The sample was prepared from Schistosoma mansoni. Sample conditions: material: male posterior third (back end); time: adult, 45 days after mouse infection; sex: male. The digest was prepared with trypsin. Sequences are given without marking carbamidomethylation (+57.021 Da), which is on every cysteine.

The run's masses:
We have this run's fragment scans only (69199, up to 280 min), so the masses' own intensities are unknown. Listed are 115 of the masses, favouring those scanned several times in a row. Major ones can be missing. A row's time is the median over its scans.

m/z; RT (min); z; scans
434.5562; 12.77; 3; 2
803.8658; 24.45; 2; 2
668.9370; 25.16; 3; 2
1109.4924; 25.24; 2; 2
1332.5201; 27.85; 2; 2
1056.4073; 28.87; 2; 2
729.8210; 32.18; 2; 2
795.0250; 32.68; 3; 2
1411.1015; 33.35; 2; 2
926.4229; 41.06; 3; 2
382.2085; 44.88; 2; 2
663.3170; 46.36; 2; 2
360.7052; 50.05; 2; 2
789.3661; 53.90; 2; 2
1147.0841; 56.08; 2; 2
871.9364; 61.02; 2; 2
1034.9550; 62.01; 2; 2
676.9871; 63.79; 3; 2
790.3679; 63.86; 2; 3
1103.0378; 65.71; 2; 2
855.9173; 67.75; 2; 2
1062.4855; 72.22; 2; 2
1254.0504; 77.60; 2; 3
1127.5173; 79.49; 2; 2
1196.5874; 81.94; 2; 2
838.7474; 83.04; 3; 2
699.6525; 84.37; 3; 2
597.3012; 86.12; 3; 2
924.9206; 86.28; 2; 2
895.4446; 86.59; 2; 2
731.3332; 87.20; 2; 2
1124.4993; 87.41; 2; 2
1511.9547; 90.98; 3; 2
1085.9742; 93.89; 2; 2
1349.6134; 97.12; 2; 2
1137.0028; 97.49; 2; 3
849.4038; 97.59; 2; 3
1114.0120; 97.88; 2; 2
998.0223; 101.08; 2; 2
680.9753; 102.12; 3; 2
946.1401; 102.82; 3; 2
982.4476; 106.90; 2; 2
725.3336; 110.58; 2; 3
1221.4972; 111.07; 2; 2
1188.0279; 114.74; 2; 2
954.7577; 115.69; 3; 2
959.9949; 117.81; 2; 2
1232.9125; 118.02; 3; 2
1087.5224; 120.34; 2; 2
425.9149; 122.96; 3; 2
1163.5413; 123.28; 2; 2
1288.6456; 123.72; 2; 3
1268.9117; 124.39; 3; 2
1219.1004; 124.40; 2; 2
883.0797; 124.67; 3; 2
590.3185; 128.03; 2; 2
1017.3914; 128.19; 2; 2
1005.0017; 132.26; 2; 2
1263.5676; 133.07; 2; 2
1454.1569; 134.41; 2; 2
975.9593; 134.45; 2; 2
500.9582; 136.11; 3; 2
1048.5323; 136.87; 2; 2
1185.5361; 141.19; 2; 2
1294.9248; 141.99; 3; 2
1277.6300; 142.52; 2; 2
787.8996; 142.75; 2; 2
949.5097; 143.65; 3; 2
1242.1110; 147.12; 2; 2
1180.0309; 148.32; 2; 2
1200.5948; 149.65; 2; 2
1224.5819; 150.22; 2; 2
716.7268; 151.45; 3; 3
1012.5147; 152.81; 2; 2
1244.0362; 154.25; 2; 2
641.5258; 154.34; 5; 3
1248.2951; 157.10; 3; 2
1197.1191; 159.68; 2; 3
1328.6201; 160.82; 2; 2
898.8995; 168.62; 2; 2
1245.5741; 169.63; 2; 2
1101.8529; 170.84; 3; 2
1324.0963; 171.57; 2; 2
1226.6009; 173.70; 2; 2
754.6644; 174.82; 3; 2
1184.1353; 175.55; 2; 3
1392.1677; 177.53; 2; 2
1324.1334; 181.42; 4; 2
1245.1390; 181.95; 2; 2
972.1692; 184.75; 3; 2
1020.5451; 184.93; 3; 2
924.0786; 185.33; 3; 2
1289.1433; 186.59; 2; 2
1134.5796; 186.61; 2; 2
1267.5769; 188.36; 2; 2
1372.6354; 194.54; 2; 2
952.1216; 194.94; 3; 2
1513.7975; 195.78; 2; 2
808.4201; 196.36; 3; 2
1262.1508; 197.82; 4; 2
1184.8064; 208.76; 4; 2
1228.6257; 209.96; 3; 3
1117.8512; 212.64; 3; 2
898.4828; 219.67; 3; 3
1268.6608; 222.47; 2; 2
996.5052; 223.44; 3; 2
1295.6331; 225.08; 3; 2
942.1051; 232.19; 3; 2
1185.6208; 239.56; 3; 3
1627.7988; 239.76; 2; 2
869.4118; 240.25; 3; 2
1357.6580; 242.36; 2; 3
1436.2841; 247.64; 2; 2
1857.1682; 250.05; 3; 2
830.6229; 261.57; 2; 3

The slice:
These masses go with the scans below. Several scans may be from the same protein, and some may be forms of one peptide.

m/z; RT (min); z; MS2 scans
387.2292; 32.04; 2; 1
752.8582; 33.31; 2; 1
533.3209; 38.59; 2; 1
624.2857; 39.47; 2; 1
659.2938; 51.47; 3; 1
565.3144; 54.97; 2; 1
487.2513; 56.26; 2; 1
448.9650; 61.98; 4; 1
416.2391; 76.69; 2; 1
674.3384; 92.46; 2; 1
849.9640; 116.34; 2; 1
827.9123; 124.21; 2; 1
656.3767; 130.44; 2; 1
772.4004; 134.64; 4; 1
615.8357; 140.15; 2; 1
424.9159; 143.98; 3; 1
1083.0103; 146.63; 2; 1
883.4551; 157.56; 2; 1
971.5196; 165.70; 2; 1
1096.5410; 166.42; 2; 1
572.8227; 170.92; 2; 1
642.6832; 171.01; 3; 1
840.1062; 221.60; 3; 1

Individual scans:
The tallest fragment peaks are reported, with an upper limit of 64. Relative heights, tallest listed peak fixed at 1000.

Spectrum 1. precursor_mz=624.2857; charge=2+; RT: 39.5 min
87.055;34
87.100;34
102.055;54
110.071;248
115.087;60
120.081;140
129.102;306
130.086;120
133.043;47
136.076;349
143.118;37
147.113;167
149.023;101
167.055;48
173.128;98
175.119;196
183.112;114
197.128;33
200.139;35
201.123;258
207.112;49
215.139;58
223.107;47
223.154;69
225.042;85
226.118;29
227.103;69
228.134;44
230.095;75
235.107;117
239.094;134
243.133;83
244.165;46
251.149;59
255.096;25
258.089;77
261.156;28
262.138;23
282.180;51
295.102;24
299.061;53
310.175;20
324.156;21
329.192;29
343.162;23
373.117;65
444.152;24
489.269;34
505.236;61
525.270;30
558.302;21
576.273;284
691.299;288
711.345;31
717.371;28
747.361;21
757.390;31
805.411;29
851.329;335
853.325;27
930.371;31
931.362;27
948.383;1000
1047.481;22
Interpreted peaks: y1 (175.12), y4 (505.24), y5 (576.27), y6 (691.30), y7 (851.33), y8 (948.38), b2 (201.12), y8-H2O (930.37), y8-NH3 (931.36), b2-H2O (183.11), b3-H2O (282.18), a2 (173.13), int(VP) (197.13), int(PC-CO) (230.10), int(PC) (258.09), int(PCD) (373.12), int(PCDA) (444.15), immonium N (87.06), immonium E (102.06), immonium C(cam) (133.04)
Proposed peptides:
#1 LSVPCDASNER - 99%

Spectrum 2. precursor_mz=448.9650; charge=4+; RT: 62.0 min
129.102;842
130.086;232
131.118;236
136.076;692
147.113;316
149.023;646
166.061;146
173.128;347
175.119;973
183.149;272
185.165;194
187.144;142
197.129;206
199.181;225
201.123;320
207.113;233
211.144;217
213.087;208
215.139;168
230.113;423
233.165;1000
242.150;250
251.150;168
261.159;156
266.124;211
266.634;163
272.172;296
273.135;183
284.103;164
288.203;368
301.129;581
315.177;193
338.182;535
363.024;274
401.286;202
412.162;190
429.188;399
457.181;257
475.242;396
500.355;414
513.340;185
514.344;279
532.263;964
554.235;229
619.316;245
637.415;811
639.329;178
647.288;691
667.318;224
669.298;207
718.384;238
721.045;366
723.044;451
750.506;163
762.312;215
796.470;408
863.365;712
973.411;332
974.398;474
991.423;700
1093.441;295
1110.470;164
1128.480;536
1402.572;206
Interpreted peaks: y1 (175.12), y2 (338.18), y3 (475.24), y4 (532.26), y4(2+) (266.63), y5 (647.29), y6 (762.31), y7 (863.37), y8 (991.42), y9 (1128.48), b2 (261.16), y8-H2O (973.41), y8-NH3 (974.40), y9-H2O (1110.47), y11-NH3 (1402.57), a2 (233.17), int(QYH) (429.19), immonium Y (136.08)
Proposed peptides:
#1 FILQYHQTDDGHYR - 99%

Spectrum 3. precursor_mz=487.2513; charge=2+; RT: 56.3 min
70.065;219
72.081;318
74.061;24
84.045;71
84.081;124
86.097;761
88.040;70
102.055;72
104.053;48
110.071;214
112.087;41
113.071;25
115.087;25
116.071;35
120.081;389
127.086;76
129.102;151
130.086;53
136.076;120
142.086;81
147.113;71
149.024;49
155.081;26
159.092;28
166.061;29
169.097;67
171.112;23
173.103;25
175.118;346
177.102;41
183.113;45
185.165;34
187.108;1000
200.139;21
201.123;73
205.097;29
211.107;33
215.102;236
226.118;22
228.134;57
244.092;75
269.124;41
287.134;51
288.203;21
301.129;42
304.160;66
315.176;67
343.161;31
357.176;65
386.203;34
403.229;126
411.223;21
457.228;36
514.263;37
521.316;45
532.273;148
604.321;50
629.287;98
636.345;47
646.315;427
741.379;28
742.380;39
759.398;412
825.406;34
Interpreted peaks: y1 (175.12), y2 (304.16), y3 (403.23), y4 (532.27), y5 (646.32), y6 (759.40), b2 (215.10), y2-NH3 (287.13), y3-NH3 (386.20), y4-H2O (514.26), y5-NH3 (629.29), a1 (88.04), a2 (187.11), int(LN-CO) (200.14), int(LN) (228.13), int(NE) (244.09), int(NEV) (343.16), int(LNE) (357.18), immonium V (72.08), immonium E-H2O (84.05), immonium L/I (86.10), immonium E (102.06), immonium R-NH3 (112.09)
Proposed peptides:
#1 DVLNEVER - 99%

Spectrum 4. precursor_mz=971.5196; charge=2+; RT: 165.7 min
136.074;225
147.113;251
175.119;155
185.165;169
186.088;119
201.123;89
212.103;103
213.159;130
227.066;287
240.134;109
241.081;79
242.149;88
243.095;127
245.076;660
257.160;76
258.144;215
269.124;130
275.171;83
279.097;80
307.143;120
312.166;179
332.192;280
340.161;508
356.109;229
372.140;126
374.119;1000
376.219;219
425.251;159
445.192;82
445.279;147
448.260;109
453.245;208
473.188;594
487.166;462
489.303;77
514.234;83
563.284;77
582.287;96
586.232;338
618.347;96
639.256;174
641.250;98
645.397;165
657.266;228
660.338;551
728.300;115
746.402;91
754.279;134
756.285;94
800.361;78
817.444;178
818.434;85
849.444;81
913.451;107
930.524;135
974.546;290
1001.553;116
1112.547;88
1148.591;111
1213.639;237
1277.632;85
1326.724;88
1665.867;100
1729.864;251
Interpreted peaks: y1 (147.11), y2 (275.17), y3 (376.22), y4 (489.30), y5 (618.35), y6 (746.40), y7 (817.44), y8 (930.52), y9 (1001.55), y10 (1148.59), y11 (1277.63), y17 (1729.86), b2 (213.16), y2-H2O (257.16), y2-NH3 (258.14), y11-CH4SO (1213.64), y12-CH4SO (1326.72), y17-CH4SO (1665.87), a2 (185.17)
Proposed peptides:
#1 LVPGGGAIEM(+15.99)ALAQELTQK - 99%

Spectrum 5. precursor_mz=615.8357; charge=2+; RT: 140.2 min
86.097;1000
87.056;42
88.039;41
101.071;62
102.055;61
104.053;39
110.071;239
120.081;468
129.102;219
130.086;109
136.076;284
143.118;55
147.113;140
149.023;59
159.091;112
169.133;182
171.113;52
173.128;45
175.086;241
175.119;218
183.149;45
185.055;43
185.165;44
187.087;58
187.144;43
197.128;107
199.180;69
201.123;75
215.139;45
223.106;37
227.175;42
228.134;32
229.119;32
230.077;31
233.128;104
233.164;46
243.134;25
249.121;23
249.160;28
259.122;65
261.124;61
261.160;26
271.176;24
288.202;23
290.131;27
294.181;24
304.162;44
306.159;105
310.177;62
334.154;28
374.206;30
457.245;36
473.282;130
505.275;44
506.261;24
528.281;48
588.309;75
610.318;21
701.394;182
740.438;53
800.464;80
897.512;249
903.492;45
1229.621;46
Interpreted peaks: y1 (175.12), y2 (288.20), y4 (473.28), y5 (588.31), y6 (701.39), y7 (800.46), y8 (897.51), b2 (334.15), y2-NH3 (271.18), a2 (306.16), int(PV-CO) (169.13), int(PV) (197.13), int(ID-CO) (201.12), int(ID) (229.12), int(DN) (230.08), int(PVIDNA) (610.32), immonium L/I (86.10), immonium N (87.06), immonium D (88.04), immonium F (120.08), immonium W (159.09)
Proposed peptides:
#1 FWPVIDNALR - 99%

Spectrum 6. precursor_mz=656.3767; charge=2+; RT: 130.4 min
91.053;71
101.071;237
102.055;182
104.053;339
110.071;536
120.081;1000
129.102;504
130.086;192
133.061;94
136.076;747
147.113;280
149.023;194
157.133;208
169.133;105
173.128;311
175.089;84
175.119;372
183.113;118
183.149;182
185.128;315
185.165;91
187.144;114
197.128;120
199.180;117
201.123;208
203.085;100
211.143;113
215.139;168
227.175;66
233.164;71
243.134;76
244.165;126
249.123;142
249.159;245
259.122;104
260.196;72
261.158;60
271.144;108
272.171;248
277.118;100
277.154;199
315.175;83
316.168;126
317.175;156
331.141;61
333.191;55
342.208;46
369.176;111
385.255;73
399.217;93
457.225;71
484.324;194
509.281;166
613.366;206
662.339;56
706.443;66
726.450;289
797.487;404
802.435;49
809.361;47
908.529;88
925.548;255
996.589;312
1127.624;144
Interpreted peaks: y1 (175.12), y2 (272.17), y3 (385.26), y4 (484.32), y5 (613.37), y6 (726.45), y7 (797.49), y8 (925.55), y9 (996.59), y10 (1127.62), b2 (185.13), b3 (316.17), a2 (157.13), int(MAQ) (331.14), immonium Q (101.07), immonium E (102.06), immonium M (104.05)
Proposed peptides:
#1 LAMAQALEVIPR - 99%

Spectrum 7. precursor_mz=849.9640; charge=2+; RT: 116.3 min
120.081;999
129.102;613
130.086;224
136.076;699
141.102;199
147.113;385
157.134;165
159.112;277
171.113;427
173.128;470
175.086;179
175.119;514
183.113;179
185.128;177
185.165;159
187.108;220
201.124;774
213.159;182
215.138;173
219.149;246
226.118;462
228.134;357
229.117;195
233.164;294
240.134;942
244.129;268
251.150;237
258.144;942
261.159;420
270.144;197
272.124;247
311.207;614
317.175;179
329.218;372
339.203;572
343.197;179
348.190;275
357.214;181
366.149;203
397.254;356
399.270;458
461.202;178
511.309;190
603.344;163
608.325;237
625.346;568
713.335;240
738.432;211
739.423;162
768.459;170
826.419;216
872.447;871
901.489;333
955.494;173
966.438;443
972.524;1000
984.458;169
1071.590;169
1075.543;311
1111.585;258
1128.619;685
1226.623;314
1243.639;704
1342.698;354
Interpreted peaks: y1 (147.11), y3 (397.25), y5 (625.35), y6 (738.43), y7 (901.49), y8 (972.52), y9 (1071.59), y10 (1128.62), y11 (1243.64), y12 (1342.70), b2 (171.11), b3 (258.14), b4 (357.21), y1-H2O (129.10), y1-NH3 (130.09), y5-NH3 (608.33), y8-NH3 (955.49), y10-NH3 (1111.59), y11-NH3 (1226.62), b3-H2O (240.13), b4-H2O (339.20), a4 (329.22), int(SV-CO) (159.11), int(SV) (187.11), int(GSV-H2O) (226.12), int(IN) (228.13), int(GSV) (244.13), int(HL) (251.15), int(VDG) (272.12), int(GSVV) (343.20), int(AYI) (348.19), int(NNH) (366.15), immonium Y (136.08)
Proposed peptides:
#1 LGSVVDGVAYINNHLK - 99%

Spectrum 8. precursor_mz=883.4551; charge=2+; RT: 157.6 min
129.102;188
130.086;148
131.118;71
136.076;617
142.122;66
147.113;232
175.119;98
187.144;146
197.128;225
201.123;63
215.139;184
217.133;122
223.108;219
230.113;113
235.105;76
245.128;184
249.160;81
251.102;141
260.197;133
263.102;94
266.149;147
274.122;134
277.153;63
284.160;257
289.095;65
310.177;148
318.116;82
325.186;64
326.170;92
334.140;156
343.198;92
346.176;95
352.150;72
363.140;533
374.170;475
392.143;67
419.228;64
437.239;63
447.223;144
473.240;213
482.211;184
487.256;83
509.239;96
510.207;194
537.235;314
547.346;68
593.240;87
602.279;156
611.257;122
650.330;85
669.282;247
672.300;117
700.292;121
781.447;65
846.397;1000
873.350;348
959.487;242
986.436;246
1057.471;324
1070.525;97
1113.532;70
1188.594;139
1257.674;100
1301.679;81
Interpreted peaks: y1 (147.11), y2 (310.18), y3 (473.24), y4 (602.28), y6 (846.40), y7 (959.49), y9 (1188.59), y10 (1301.68), b2 (215.14), y1-H2O (129.10), y1-NH3 (130.09), y8-NH3 (1070.53), b2-H2O (197.13), b3-H2O (284.16), b4-H2O (447.22), a2 (187.14), int(LTQ-H2O) (325.19), int(TSY-H2O) (334.14), int(LTQ) (343.20), int(TSY) (352.15), int(PFE) (374.17), int(LPFE) (487.26), int(PFEY) (537.24), int(PFEYY) (700.29), immonium Y (136.08)
Proposed peptides:
#1 LTSYLTQLPFEYYK - 99%

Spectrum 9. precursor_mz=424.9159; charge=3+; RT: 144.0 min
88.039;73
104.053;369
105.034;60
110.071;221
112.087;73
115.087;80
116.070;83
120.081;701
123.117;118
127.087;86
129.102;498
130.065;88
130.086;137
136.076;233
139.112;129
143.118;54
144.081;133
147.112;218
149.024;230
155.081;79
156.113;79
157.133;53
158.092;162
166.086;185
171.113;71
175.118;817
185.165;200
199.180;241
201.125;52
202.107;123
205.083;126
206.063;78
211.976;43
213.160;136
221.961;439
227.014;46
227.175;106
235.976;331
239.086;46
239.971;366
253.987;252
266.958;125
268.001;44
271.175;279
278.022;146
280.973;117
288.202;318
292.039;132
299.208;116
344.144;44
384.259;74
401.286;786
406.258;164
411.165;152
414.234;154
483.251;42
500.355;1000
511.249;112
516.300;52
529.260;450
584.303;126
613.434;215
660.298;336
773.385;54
Interpreted peaks: y1 (175.12), y2 (288.20), y3 (401.29), y4 (500.36), y5 (613.43), b3 (299.21), b4 (414.23), b5 (529.26), b6 (660.30), b7 (773.39), y1-NH3 (158.09), y2-NH3 (271.18), y3-NH3 (384.26), b5-H2O (511.25), int(GL-CO) (143.12), int(GL) (171.11), int(LV-CO) (185.17), int(LL-CO) (199.18), int(LV) (213.16), int(LL) (227.18), int(LDD) (344.14), immonium D (88.04), immonium M (104.05), immonium R-NH3 (112.09)
Proposed peptides:
#1 KGLDDMLVLLR - 99%

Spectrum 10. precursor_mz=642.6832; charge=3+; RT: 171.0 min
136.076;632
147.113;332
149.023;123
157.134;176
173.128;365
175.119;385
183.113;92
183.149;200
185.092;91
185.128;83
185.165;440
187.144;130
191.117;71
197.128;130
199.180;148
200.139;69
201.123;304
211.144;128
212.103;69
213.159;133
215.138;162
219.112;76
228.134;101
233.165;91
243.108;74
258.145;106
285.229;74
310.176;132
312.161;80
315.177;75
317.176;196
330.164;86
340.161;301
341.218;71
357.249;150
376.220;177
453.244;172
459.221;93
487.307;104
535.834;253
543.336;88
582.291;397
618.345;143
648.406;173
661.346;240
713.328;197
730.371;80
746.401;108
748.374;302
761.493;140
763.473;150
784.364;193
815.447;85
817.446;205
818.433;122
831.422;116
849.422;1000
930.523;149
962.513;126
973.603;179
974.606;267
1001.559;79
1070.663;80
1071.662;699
Compared with scan 4, this peptide measures about 16.00 Da lighter. The peaks in common include scan 4's b2, y1, y3, y5, y6, y7, y8 and y9.
Interpreted peaks: y1 (147.11), y3 (376.22), y5 (618.35), y6 (746.40), y7 (817.45), y8 (930.52), y9 (1001.56), b2 (213.16), y2-NH3 (258.15), a2 (185.17)
Proposed peptides:
#1 LVPGGGAIEMALAQELTQK - 90%

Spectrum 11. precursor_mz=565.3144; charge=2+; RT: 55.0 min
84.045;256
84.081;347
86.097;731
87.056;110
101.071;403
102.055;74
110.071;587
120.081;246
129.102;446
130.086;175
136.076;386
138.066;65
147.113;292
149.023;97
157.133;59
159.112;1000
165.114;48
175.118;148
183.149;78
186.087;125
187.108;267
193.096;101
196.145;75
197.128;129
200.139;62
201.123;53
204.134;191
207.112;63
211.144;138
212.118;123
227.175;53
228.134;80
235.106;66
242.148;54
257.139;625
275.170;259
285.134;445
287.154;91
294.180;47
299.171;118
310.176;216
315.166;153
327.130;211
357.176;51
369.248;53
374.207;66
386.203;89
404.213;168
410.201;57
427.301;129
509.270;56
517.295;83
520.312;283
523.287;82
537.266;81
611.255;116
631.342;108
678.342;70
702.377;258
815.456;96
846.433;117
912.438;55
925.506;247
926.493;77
Interpreted peaks: y1 (147.11), y2 (204.13), y3 (275.17), y4 (404.21), y5 (517.30), y6 (631.34), y7 (702.38), y8 (815.46), b2 (187.11), b3 (315.17), b9 (926.49), y1-H2O (129.10), y1-NH3 (130.09), y4-H2O (386.20), y9-H2O (925.51), a2 (159.11), int(LAN) (299.17), int(NIE) (357.18), immonium E-H2O (84.05), immonium K-NH3 (84.08), immonium L/I (86.10), immonium N (87.06), immonium Q (101.07), immonium E (102.06)
Proposed peptides:
#1 SVQLANIEAGK - 99%

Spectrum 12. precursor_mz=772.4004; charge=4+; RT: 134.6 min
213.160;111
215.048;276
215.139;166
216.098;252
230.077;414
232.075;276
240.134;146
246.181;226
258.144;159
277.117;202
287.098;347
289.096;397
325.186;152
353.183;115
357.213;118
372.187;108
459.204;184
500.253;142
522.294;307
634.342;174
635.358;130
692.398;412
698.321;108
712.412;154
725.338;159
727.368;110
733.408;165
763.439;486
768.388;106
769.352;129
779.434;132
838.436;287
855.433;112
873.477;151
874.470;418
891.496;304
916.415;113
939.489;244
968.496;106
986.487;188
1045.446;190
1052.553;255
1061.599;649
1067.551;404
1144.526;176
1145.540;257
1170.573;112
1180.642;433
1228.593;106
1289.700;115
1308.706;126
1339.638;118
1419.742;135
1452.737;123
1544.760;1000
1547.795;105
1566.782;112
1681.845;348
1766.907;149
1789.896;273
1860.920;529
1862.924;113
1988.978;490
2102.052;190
Interpreted peaks: y2 (246.18), y4 (522.29), y6 (692.40), y7 (763.44), y8 (891.50), y10 (1061.60), y12 (1289.70), y14 (1547.80), b2 (232.08), b3 (289.10), y3-H2O (357.21), y8-H2O (873.48), y8-NH3 (874.47), y26-NH3(2+) (1419.74)
Proposed peptides:
#1 ACGATIVNRPEEIKEEDIGIQAGLFEVK - 90%

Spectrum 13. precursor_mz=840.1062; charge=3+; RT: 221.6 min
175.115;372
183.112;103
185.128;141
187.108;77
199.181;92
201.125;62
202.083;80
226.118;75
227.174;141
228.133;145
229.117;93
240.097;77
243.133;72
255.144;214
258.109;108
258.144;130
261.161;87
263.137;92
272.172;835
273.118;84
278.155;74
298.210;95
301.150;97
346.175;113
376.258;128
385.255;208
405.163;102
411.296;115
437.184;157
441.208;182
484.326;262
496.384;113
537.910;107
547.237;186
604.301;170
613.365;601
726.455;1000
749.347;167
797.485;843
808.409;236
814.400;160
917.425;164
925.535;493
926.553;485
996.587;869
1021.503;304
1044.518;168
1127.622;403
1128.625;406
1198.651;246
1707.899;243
Against scan 6, this peptide measures about 1206.56 Da heavier. The peaks in common include that scan's y3, y4, y5, y6, y7, y8, y9 and y10.
Interpreted peaks: y2 (272.17), y3 (385.26), y4 (484.33), y5 (613.37), y6 (726.46), y7 (797.49), y8 (925.54), y9 (996.59), y10 (1127.62), y11 (1198.65), b2 (187.11), b3 (301.15), b8 (814.40), b10 (1044.52), y2-NH3 (255.14), b5-H2O (441.21), int(LA) (185.13), int(EV-CO) (201.13), int(NS) (202.08), int(VQ) (228.13), int(EV) (229.12), int(LE) (243.13), int(SAV) (258.14), int(VY) (263.14), int(NSA) (273.12), y10+i (1128.63)
Proposed peptides:
#1 SVNSAVQQMVYLAMAQALEVIPR - 99%

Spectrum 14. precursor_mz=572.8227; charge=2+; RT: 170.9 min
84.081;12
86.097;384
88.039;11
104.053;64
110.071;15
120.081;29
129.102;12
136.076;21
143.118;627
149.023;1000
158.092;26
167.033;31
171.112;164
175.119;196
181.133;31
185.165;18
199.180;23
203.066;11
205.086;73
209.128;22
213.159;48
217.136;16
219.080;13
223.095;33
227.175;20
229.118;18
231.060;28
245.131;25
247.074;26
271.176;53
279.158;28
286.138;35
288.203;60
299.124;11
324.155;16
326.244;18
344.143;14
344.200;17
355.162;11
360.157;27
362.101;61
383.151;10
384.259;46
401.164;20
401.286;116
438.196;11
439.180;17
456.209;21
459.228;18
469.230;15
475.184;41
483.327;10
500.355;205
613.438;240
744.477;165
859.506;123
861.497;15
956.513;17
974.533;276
Against scan 9, this peptide measures about 128.10 Da lighter. Shared peaks include that scan's y1, y2, y3, y4 and y5. Moved by the same mass: that scan's b3 to 171.11 (b2 here), b4 to 286.14 (b3 here), b5 to 401.16 (b4 here).
Interpreted peaks: y1 (175.12), y2 (288.20), y3 (401.29), y4 (500.36), y5 (613.44), y6 (744.48), y7 (859.51), y8 (974.53), b2 (171.11), b3 (286.14), b4 (401.16), y1-NH3 (158.09), y2-NH3 (271.18), y3-NH3 (384.26), y4-NH3 (483.33), y8-H2O (956.51), b4-H2O (383.15), a2 (143.12), int(LV-CO) (185.17), int(LL-CO) (199.18), int(DD-CO) (203.07), int(LV) (213.16), int(ML-CO) (217.14), int(DM-CO) (219.08), int(LL) (227.18), int(LD) (229.12), int(DD) (231.06), int(ML) (245.13), int(DM) (247.07), int(LVL) (326.24), int(LDD) (344.14), int(MLV) (344.20), int(DML) (360.16), int(DDM) (362.10), int(DMLV) (459.23), int(LDDM) (475.18), immonium L/I (86.10), immonium D (88.04), immonium M (104.05)
Proposed peptides:
#1 GLDDMLVLLR - 99%

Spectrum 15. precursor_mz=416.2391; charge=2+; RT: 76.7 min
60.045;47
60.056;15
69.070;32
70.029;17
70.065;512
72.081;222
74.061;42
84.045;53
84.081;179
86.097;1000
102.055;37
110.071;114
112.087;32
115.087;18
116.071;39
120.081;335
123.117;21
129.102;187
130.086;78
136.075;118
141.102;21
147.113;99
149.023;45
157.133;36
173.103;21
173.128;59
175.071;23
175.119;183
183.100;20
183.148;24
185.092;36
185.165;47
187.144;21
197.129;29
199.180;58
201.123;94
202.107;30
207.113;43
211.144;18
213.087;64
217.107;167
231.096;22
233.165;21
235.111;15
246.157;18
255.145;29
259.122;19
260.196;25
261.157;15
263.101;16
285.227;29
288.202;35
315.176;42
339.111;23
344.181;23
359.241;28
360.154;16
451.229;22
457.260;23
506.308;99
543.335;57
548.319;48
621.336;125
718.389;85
Interpreted peaks: y1 (175.12), y2 (246.16), y3 (359.24), y4 (506.31), y5 (621.34), y6 (718.39), b2 (211.14), a2 (183.15), int(PD-CO) (185.09), int(PD) (213.09), int(DF) (263.10), int(PDF) (360.15), immonium P (70.07), immonium L/I (86.10), immonium R-NH3 (112.09), immonium F (120.08)
Proposed peptides:
#1 LPDFIAR - 99%

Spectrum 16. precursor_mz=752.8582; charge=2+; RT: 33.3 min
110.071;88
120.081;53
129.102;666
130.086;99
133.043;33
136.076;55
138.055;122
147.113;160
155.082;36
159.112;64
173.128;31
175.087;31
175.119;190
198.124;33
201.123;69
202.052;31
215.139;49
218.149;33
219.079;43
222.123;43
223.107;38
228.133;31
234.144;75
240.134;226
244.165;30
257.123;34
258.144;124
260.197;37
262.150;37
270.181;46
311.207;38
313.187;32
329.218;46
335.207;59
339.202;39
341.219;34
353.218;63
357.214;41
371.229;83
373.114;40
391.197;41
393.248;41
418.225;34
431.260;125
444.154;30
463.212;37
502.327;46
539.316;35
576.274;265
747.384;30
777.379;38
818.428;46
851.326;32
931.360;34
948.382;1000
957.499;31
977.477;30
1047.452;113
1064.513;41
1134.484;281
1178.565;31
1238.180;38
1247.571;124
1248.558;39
Compared with scan 1, the neutral mass is about 257.14 Da heavier. Shared peaks include that scan's y1, y5, y7 and y8.
Interpreted peaks: y1 (175.12), y5 (576.27), y7 (851.33), y8 (948.38), y9 (1047.45), y10 (1134.48), y11 (1247.57), b2 (258.14), b3 (371.23), y8-NH3 (931.36), b2-H2O (240.13), b3-H2O (353.22), b5-H2O (539.32), int(LS-CO) (173.13), int(LS) (201.12), int(KLS-H2O) (311.21), int(KLS) (329.22), int(PCDA) (444.15), immonium C(cam) (133.04)
Proposed peptides:
#1 EKLSVPCDASNER - 99%

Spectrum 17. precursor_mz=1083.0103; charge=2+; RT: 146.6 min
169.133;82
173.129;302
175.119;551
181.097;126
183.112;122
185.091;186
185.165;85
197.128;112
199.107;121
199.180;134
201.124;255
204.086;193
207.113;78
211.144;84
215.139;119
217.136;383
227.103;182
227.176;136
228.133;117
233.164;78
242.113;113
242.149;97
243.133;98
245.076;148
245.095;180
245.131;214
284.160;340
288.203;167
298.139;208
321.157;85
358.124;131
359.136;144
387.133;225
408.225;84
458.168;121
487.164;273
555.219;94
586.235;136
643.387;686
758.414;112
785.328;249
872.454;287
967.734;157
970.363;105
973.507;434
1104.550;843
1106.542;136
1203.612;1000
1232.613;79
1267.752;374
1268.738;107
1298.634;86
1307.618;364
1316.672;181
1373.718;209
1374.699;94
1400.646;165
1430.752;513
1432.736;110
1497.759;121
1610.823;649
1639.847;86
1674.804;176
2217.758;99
Interpreted peaks: y1 (175.12), y2 (288.20), y6 (643.39), y7 (758.41), y8 (872.45), y9 (973.51), y10 (1104.55), y11 (1203.61), y13 (1373.72), y14 (1430.75), b2 (245.13), y16-CH4SO (1610.82), b8-CH4SO (785.33), a2 (217.14), int(IL-CO) (199.18), int(IL) (227.18), int(GGI) (228.13), int(PM(+15.99)) (245.10), int(PM(+15.99)GG) (359.14)
Proposed peptides:
#1 MLMDPM(+15.99)GGIVMTNDGNAILR - 75%
#2 MLM(+15.99)DPMGGIVMTNDGNAILR - 20%
The fragments leave the site open.

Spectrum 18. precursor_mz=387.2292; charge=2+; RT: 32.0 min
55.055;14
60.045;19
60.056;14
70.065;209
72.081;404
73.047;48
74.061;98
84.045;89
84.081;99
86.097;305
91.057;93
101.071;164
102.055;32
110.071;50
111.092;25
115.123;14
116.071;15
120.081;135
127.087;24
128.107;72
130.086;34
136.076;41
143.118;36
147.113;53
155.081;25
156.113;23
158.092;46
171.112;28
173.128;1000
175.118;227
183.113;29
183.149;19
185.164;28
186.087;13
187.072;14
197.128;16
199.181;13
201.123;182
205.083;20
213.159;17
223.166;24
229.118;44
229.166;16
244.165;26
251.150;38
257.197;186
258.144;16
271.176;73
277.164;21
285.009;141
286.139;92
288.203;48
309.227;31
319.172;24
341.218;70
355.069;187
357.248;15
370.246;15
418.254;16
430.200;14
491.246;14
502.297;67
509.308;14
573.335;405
Interpreted peaks: y1 (175.12), y2 (288.20), y4 (502.30), y5 (573.34), b2 (201.12), y1-NH3 (158.09), y2-NH3 (271.18), y3-NH3 (370.25), b2-H2O (183.11), a1 (74.06), a2 (173.13), a3 (244.17), int(VA-CO) (143.12), int(VA) (171.11), int(VI-CO) (185.16), int(AD) (187.07), int(VI) (213.16), int(VAD) (286.14), immonium V (72.08), immonium L/I (86.10)
Proposed peptides:
#1 TVADVIR - 95%

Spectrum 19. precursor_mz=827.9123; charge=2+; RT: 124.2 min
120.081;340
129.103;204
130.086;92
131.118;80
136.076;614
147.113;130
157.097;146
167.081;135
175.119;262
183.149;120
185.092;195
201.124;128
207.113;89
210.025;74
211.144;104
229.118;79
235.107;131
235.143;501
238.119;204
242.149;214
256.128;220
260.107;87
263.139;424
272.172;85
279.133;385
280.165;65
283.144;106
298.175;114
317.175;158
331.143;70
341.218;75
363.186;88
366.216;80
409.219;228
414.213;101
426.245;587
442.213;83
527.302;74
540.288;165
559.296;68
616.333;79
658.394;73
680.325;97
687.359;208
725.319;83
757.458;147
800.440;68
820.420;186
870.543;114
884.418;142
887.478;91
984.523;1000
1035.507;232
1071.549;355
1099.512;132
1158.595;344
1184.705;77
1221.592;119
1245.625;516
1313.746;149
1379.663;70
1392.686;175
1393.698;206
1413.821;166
Interpreted peaks: y1 (175.12), y4 (426.25), y5 (540.29), y6 (687.36), y7 (800.44), y8 (887.48), y9 (984.52), y10 (1071.55), y11 (1158.60), y12 (1245.63), y13 (1392.69), b2 (263.14), y4-NH3 (409.22), a2 (235.14), int(SP-CO) (157.10), int(SP-H2O) (167.08), int(SP) (185.09), int(SL) (201.12), int(FS-CO) (207.11), int(FS) (235.11), immonium F (120.08), immonium Y (136.08), y13+i (1393.70)
Proposed peptides:
#1 VYFSSSPSLFNPPGR - 99%
Apparently also in the isolation window: IPSAWSQGFGM(+15.99)LTDK (2+), giving y1 (147.11), b2 (211.14), b3 (298.18), y3 (363.19), y6 (680.33), y8 (884.42), y10 (1099.51)

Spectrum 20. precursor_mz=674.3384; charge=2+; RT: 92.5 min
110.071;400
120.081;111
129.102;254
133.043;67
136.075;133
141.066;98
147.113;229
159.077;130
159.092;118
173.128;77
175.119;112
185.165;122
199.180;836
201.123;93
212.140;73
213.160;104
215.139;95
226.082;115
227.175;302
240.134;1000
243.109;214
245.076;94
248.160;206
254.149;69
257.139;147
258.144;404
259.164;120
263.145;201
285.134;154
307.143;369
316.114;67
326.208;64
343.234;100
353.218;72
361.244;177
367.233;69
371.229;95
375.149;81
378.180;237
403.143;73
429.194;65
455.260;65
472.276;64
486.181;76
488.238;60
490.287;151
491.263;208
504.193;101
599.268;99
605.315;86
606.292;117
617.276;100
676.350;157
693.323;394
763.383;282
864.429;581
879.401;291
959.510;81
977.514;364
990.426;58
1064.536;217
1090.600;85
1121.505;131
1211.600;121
Interpreted peaks: y1 (147.11), y2 (307.14), y3 (378.18), y4 (491.26), y5 (606.29), y6 (693.32), y7 (879.40), y9 (1121.51), b2 (227.18), y1-H2O (129.10), y8-NH3 (990.43), a2 (199.18), immonium C(cam) (133.04), immonium W (159.09)
Proposed peptides:
#1 LINQWSDLACK - 99%
Apparently also in the isolation window: GTVLLTSADELTK (2+), giving b2 (159.08), y2 (248.16), b3 (258.14), y3 (361.24), b4 (371.23), y4 (490.29), y5 (605.32), y6 (676.35), y7 (763.38), y8 (864.43), y9 (977.51), y10 (1090.60)

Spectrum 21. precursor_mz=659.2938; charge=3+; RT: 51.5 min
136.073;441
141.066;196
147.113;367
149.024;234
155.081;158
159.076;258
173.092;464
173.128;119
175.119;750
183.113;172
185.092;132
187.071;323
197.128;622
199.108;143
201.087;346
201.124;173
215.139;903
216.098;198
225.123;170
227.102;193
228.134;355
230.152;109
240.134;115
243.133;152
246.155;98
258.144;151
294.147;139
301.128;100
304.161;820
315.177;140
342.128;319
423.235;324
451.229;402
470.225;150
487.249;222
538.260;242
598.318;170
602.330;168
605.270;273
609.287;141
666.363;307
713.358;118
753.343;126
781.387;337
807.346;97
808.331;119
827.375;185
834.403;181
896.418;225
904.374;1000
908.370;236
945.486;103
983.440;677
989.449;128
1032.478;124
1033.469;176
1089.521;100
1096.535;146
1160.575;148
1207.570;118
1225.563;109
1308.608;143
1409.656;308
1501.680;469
Interpreted peaks: y1 (175.12), y3 (423.24), y4 (538.26), y5 (666.36), y6 (781.39), y7 (896.42), y8 (983.44), y9 (1096.54), y10 (1225.56), b2 (187.07), y10-H2O (1207.57), y11-CH4SO (1308.61), y12-CH4SO (1409.66), a2 (159.08)
Proposed peptides:
#1 GESQTTM(+15.99)ELSDDKDFTR - 90%

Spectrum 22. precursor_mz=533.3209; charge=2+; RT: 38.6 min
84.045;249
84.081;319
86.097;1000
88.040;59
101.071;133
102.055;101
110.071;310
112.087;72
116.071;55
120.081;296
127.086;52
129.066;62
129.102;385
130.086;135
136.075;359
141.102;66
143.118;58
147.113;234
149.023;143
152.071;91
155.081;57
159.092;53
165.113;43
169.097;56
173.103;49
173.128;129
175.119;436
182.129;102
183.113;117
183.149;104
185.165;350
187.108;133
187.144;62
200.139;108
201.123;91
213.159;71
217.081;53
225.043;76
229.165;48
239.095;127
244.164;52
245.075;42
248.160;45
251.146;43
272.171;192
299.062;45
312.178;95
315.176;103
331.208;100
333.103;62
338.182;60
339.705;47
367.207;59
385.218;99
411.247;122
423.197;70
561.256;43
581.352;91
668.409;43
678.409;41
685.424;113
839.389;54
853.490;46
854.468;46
Interpreted peaks: y1 (147.11), y2 (248.16), y3 (385.22), y6 (668.41), y8 (853.49), b2 (213.16), y1-H2O (129.10), y1-NH3 (130.09), y3-H2O (367.21), a2 (185.17), immonium Q-NH3 (84.05), immonium K-NH3 (84.08), immonium L/I (86.10), immonium Q (101.07), immonium H (110.07)
Proposed peptides:
#1 LVGQGILHTK - 90%

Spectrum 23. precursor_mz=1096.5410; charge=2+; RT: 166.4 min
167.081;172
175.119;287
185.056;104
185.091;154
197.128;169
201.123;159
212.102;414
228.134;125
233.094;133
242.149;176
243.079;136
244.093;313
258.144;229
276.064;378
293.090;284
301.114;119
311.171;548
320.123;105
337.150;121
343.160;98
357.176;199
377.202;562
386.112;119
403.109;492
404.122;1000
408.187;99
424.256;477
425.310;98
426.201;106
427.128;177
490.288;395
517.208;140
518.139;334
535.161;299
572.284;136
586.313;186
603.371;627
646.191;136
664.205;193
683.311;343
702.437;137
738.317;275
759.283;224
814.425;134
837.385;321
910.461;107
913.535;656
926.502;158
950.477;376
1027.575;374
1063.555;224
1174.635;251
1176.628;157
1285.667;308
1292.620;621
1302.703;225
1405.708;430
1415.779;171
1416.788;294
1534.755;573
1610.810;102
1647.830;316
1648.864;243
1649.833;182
Interpreted peaks: y3 (377.20), y4 (490.29), y5 (603.37), y6 (702.44), y8 (913.54), y9 (1027.58), y10 (1174.64), y11 (1302.70), y12 (1415.78), b5 (664.21), y2-H2O (258.14), y11-NH3 (1285.67), b2-H2O (243.08), b3-H2O (403.11), b4-H2O (518.14), b5-H2O (646.19), b6-H2O (759.28), a2 (233.09), int(PNV) (311.17), int(DQI) (357.18), int(CDQ) (404.12), int(PNVL) (424.26), int(CDQI) (517.21), int(MCDQ) (535.16), y12+i (1416.79)
Proposed peptides:
#1 EMCDQIIQFNPNVLITEK - 99%

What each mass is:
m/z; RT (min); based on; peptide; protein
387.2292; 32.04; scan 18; TVADVIR; T-complex protein 1 subunit gamma (A0A3Q0KEY1)
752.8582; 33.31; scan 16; EKLSVPCDASNER; T-complex protein 1 subunit gamma (A0A3Q0KEY1)
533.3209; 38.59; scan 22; LVGQGILHTK; Phospholipase d-related (G4VFV5)
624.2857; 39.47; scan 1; LSVPCDASNER; T-complex protein 1 subunit gamma (A0A3Q0KEY1)
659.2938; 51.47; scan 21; GESQTTM(+15.99)ELSDDKDFTR; T-complex protein 1 subunit gamma (A0A3Q0KEY1)
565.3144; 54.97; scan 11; SVQLANIEAGK; T-complex protein 1 subunit gamma (A0A3Q0KEY1)
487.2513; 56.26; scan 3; DVLNEVER; T-complex protein 1 subunit gamma (A0A3Q0KEY1)
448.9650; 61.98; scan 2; FILQYHQTDDGHYR; Transmembrane 9 superfamily member (A0A5K4F0B1)
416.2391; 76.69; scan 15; LPDFIAR; PSP domain-containing protein (A0A5K4FAS4)
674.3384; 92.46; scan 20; LINQWSDLACK; T-complex protein 1 subunit gamma (A0A3Q0KEY1)
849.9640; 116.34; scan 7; LGSVVDGVAYINNHLK; Transmembrane 9 superfamily member (A0A5K4F0B1)
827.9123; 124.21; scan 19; VYFSSSPSLFNPPGR; Phospholipase d-related (G4VFV5)
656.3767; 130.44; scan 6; LAMAQALEVIPR; T-complex protein 1 subunit gamma (A0A3Q0KEY1)
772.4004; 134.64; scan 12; ACGATIVNRPEEIKEEDIGIQAGLFEVK; T-complex protein 1 subunit gamma (A0A3Q0KEY1)
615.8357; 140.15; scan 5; FWPVIDNALR; Phospholipase d-related (G4VFV5)
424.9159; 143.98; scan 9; KGLDDMLVLLR; T-complex protein 1 subunit gamma (A0A3Q0KEY1)
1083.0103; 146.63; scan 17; MLMDPM(+15.99)GGIVMTNDGNAILR (site uncertain); T-complex protein 1 subunit gamma (A0A3Q0KEY1)
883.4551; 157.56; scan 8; LTSYLTQLPFEYYK; Transmembrane 9 superfamily member (A0A5K4F0B1)
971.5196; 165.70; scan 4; LVPGGGAIEM(+15.99)ALAQELTQK; T-complex protein 1 subunit gamma (A0A3Q0KEY1)
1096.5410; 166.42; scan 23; EMCDQIIQFNPNVLITEK; T-complex protein 1 subunit gamma (A0A3Q0KEY1)
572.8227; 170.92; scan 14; GLDDMLVLLR; T-complex protein 1 subunit gamma (A0A3Q0KEY1)
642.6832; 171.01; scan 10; LVPGGGAIEMALAQELTQK; T-complex protein 1 subunit gamma (A0A3Q0KEY1)
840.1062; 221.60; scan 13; SVNSAVQQMVYLAMAQALEVIPR; T-complex protein 1 subunit gamma (A0A3Q0KEY1)

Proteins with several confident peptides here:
- Scans 1, 3, 4, 6, 9, 10, 11, 12, 13, 14, 16, 17, 18, 20, 21 and 23: 15 peptides of T-complex protein 1 subunit gamma (A0A3Q0KEY1). These scans cover residues 21-38, 49-68, 128-151, 165-175, 254-270, 281-298, 330-357, 386-393, 411-429 and 432-454 of its 548 residues.
- Scans 2, 7 and 8: 3 peptides of Transmembrane 9 superfamily member (A0A5K4F0B1). These scans cover residues 42-55 and 152-181 of its 633 residues.
- Scans 5, 19 and 22: 3 peptides of Phospholipase d-related (G4VFV5). These scans cover residues 160-169, 256-270 and 310-319 of its 465 residues.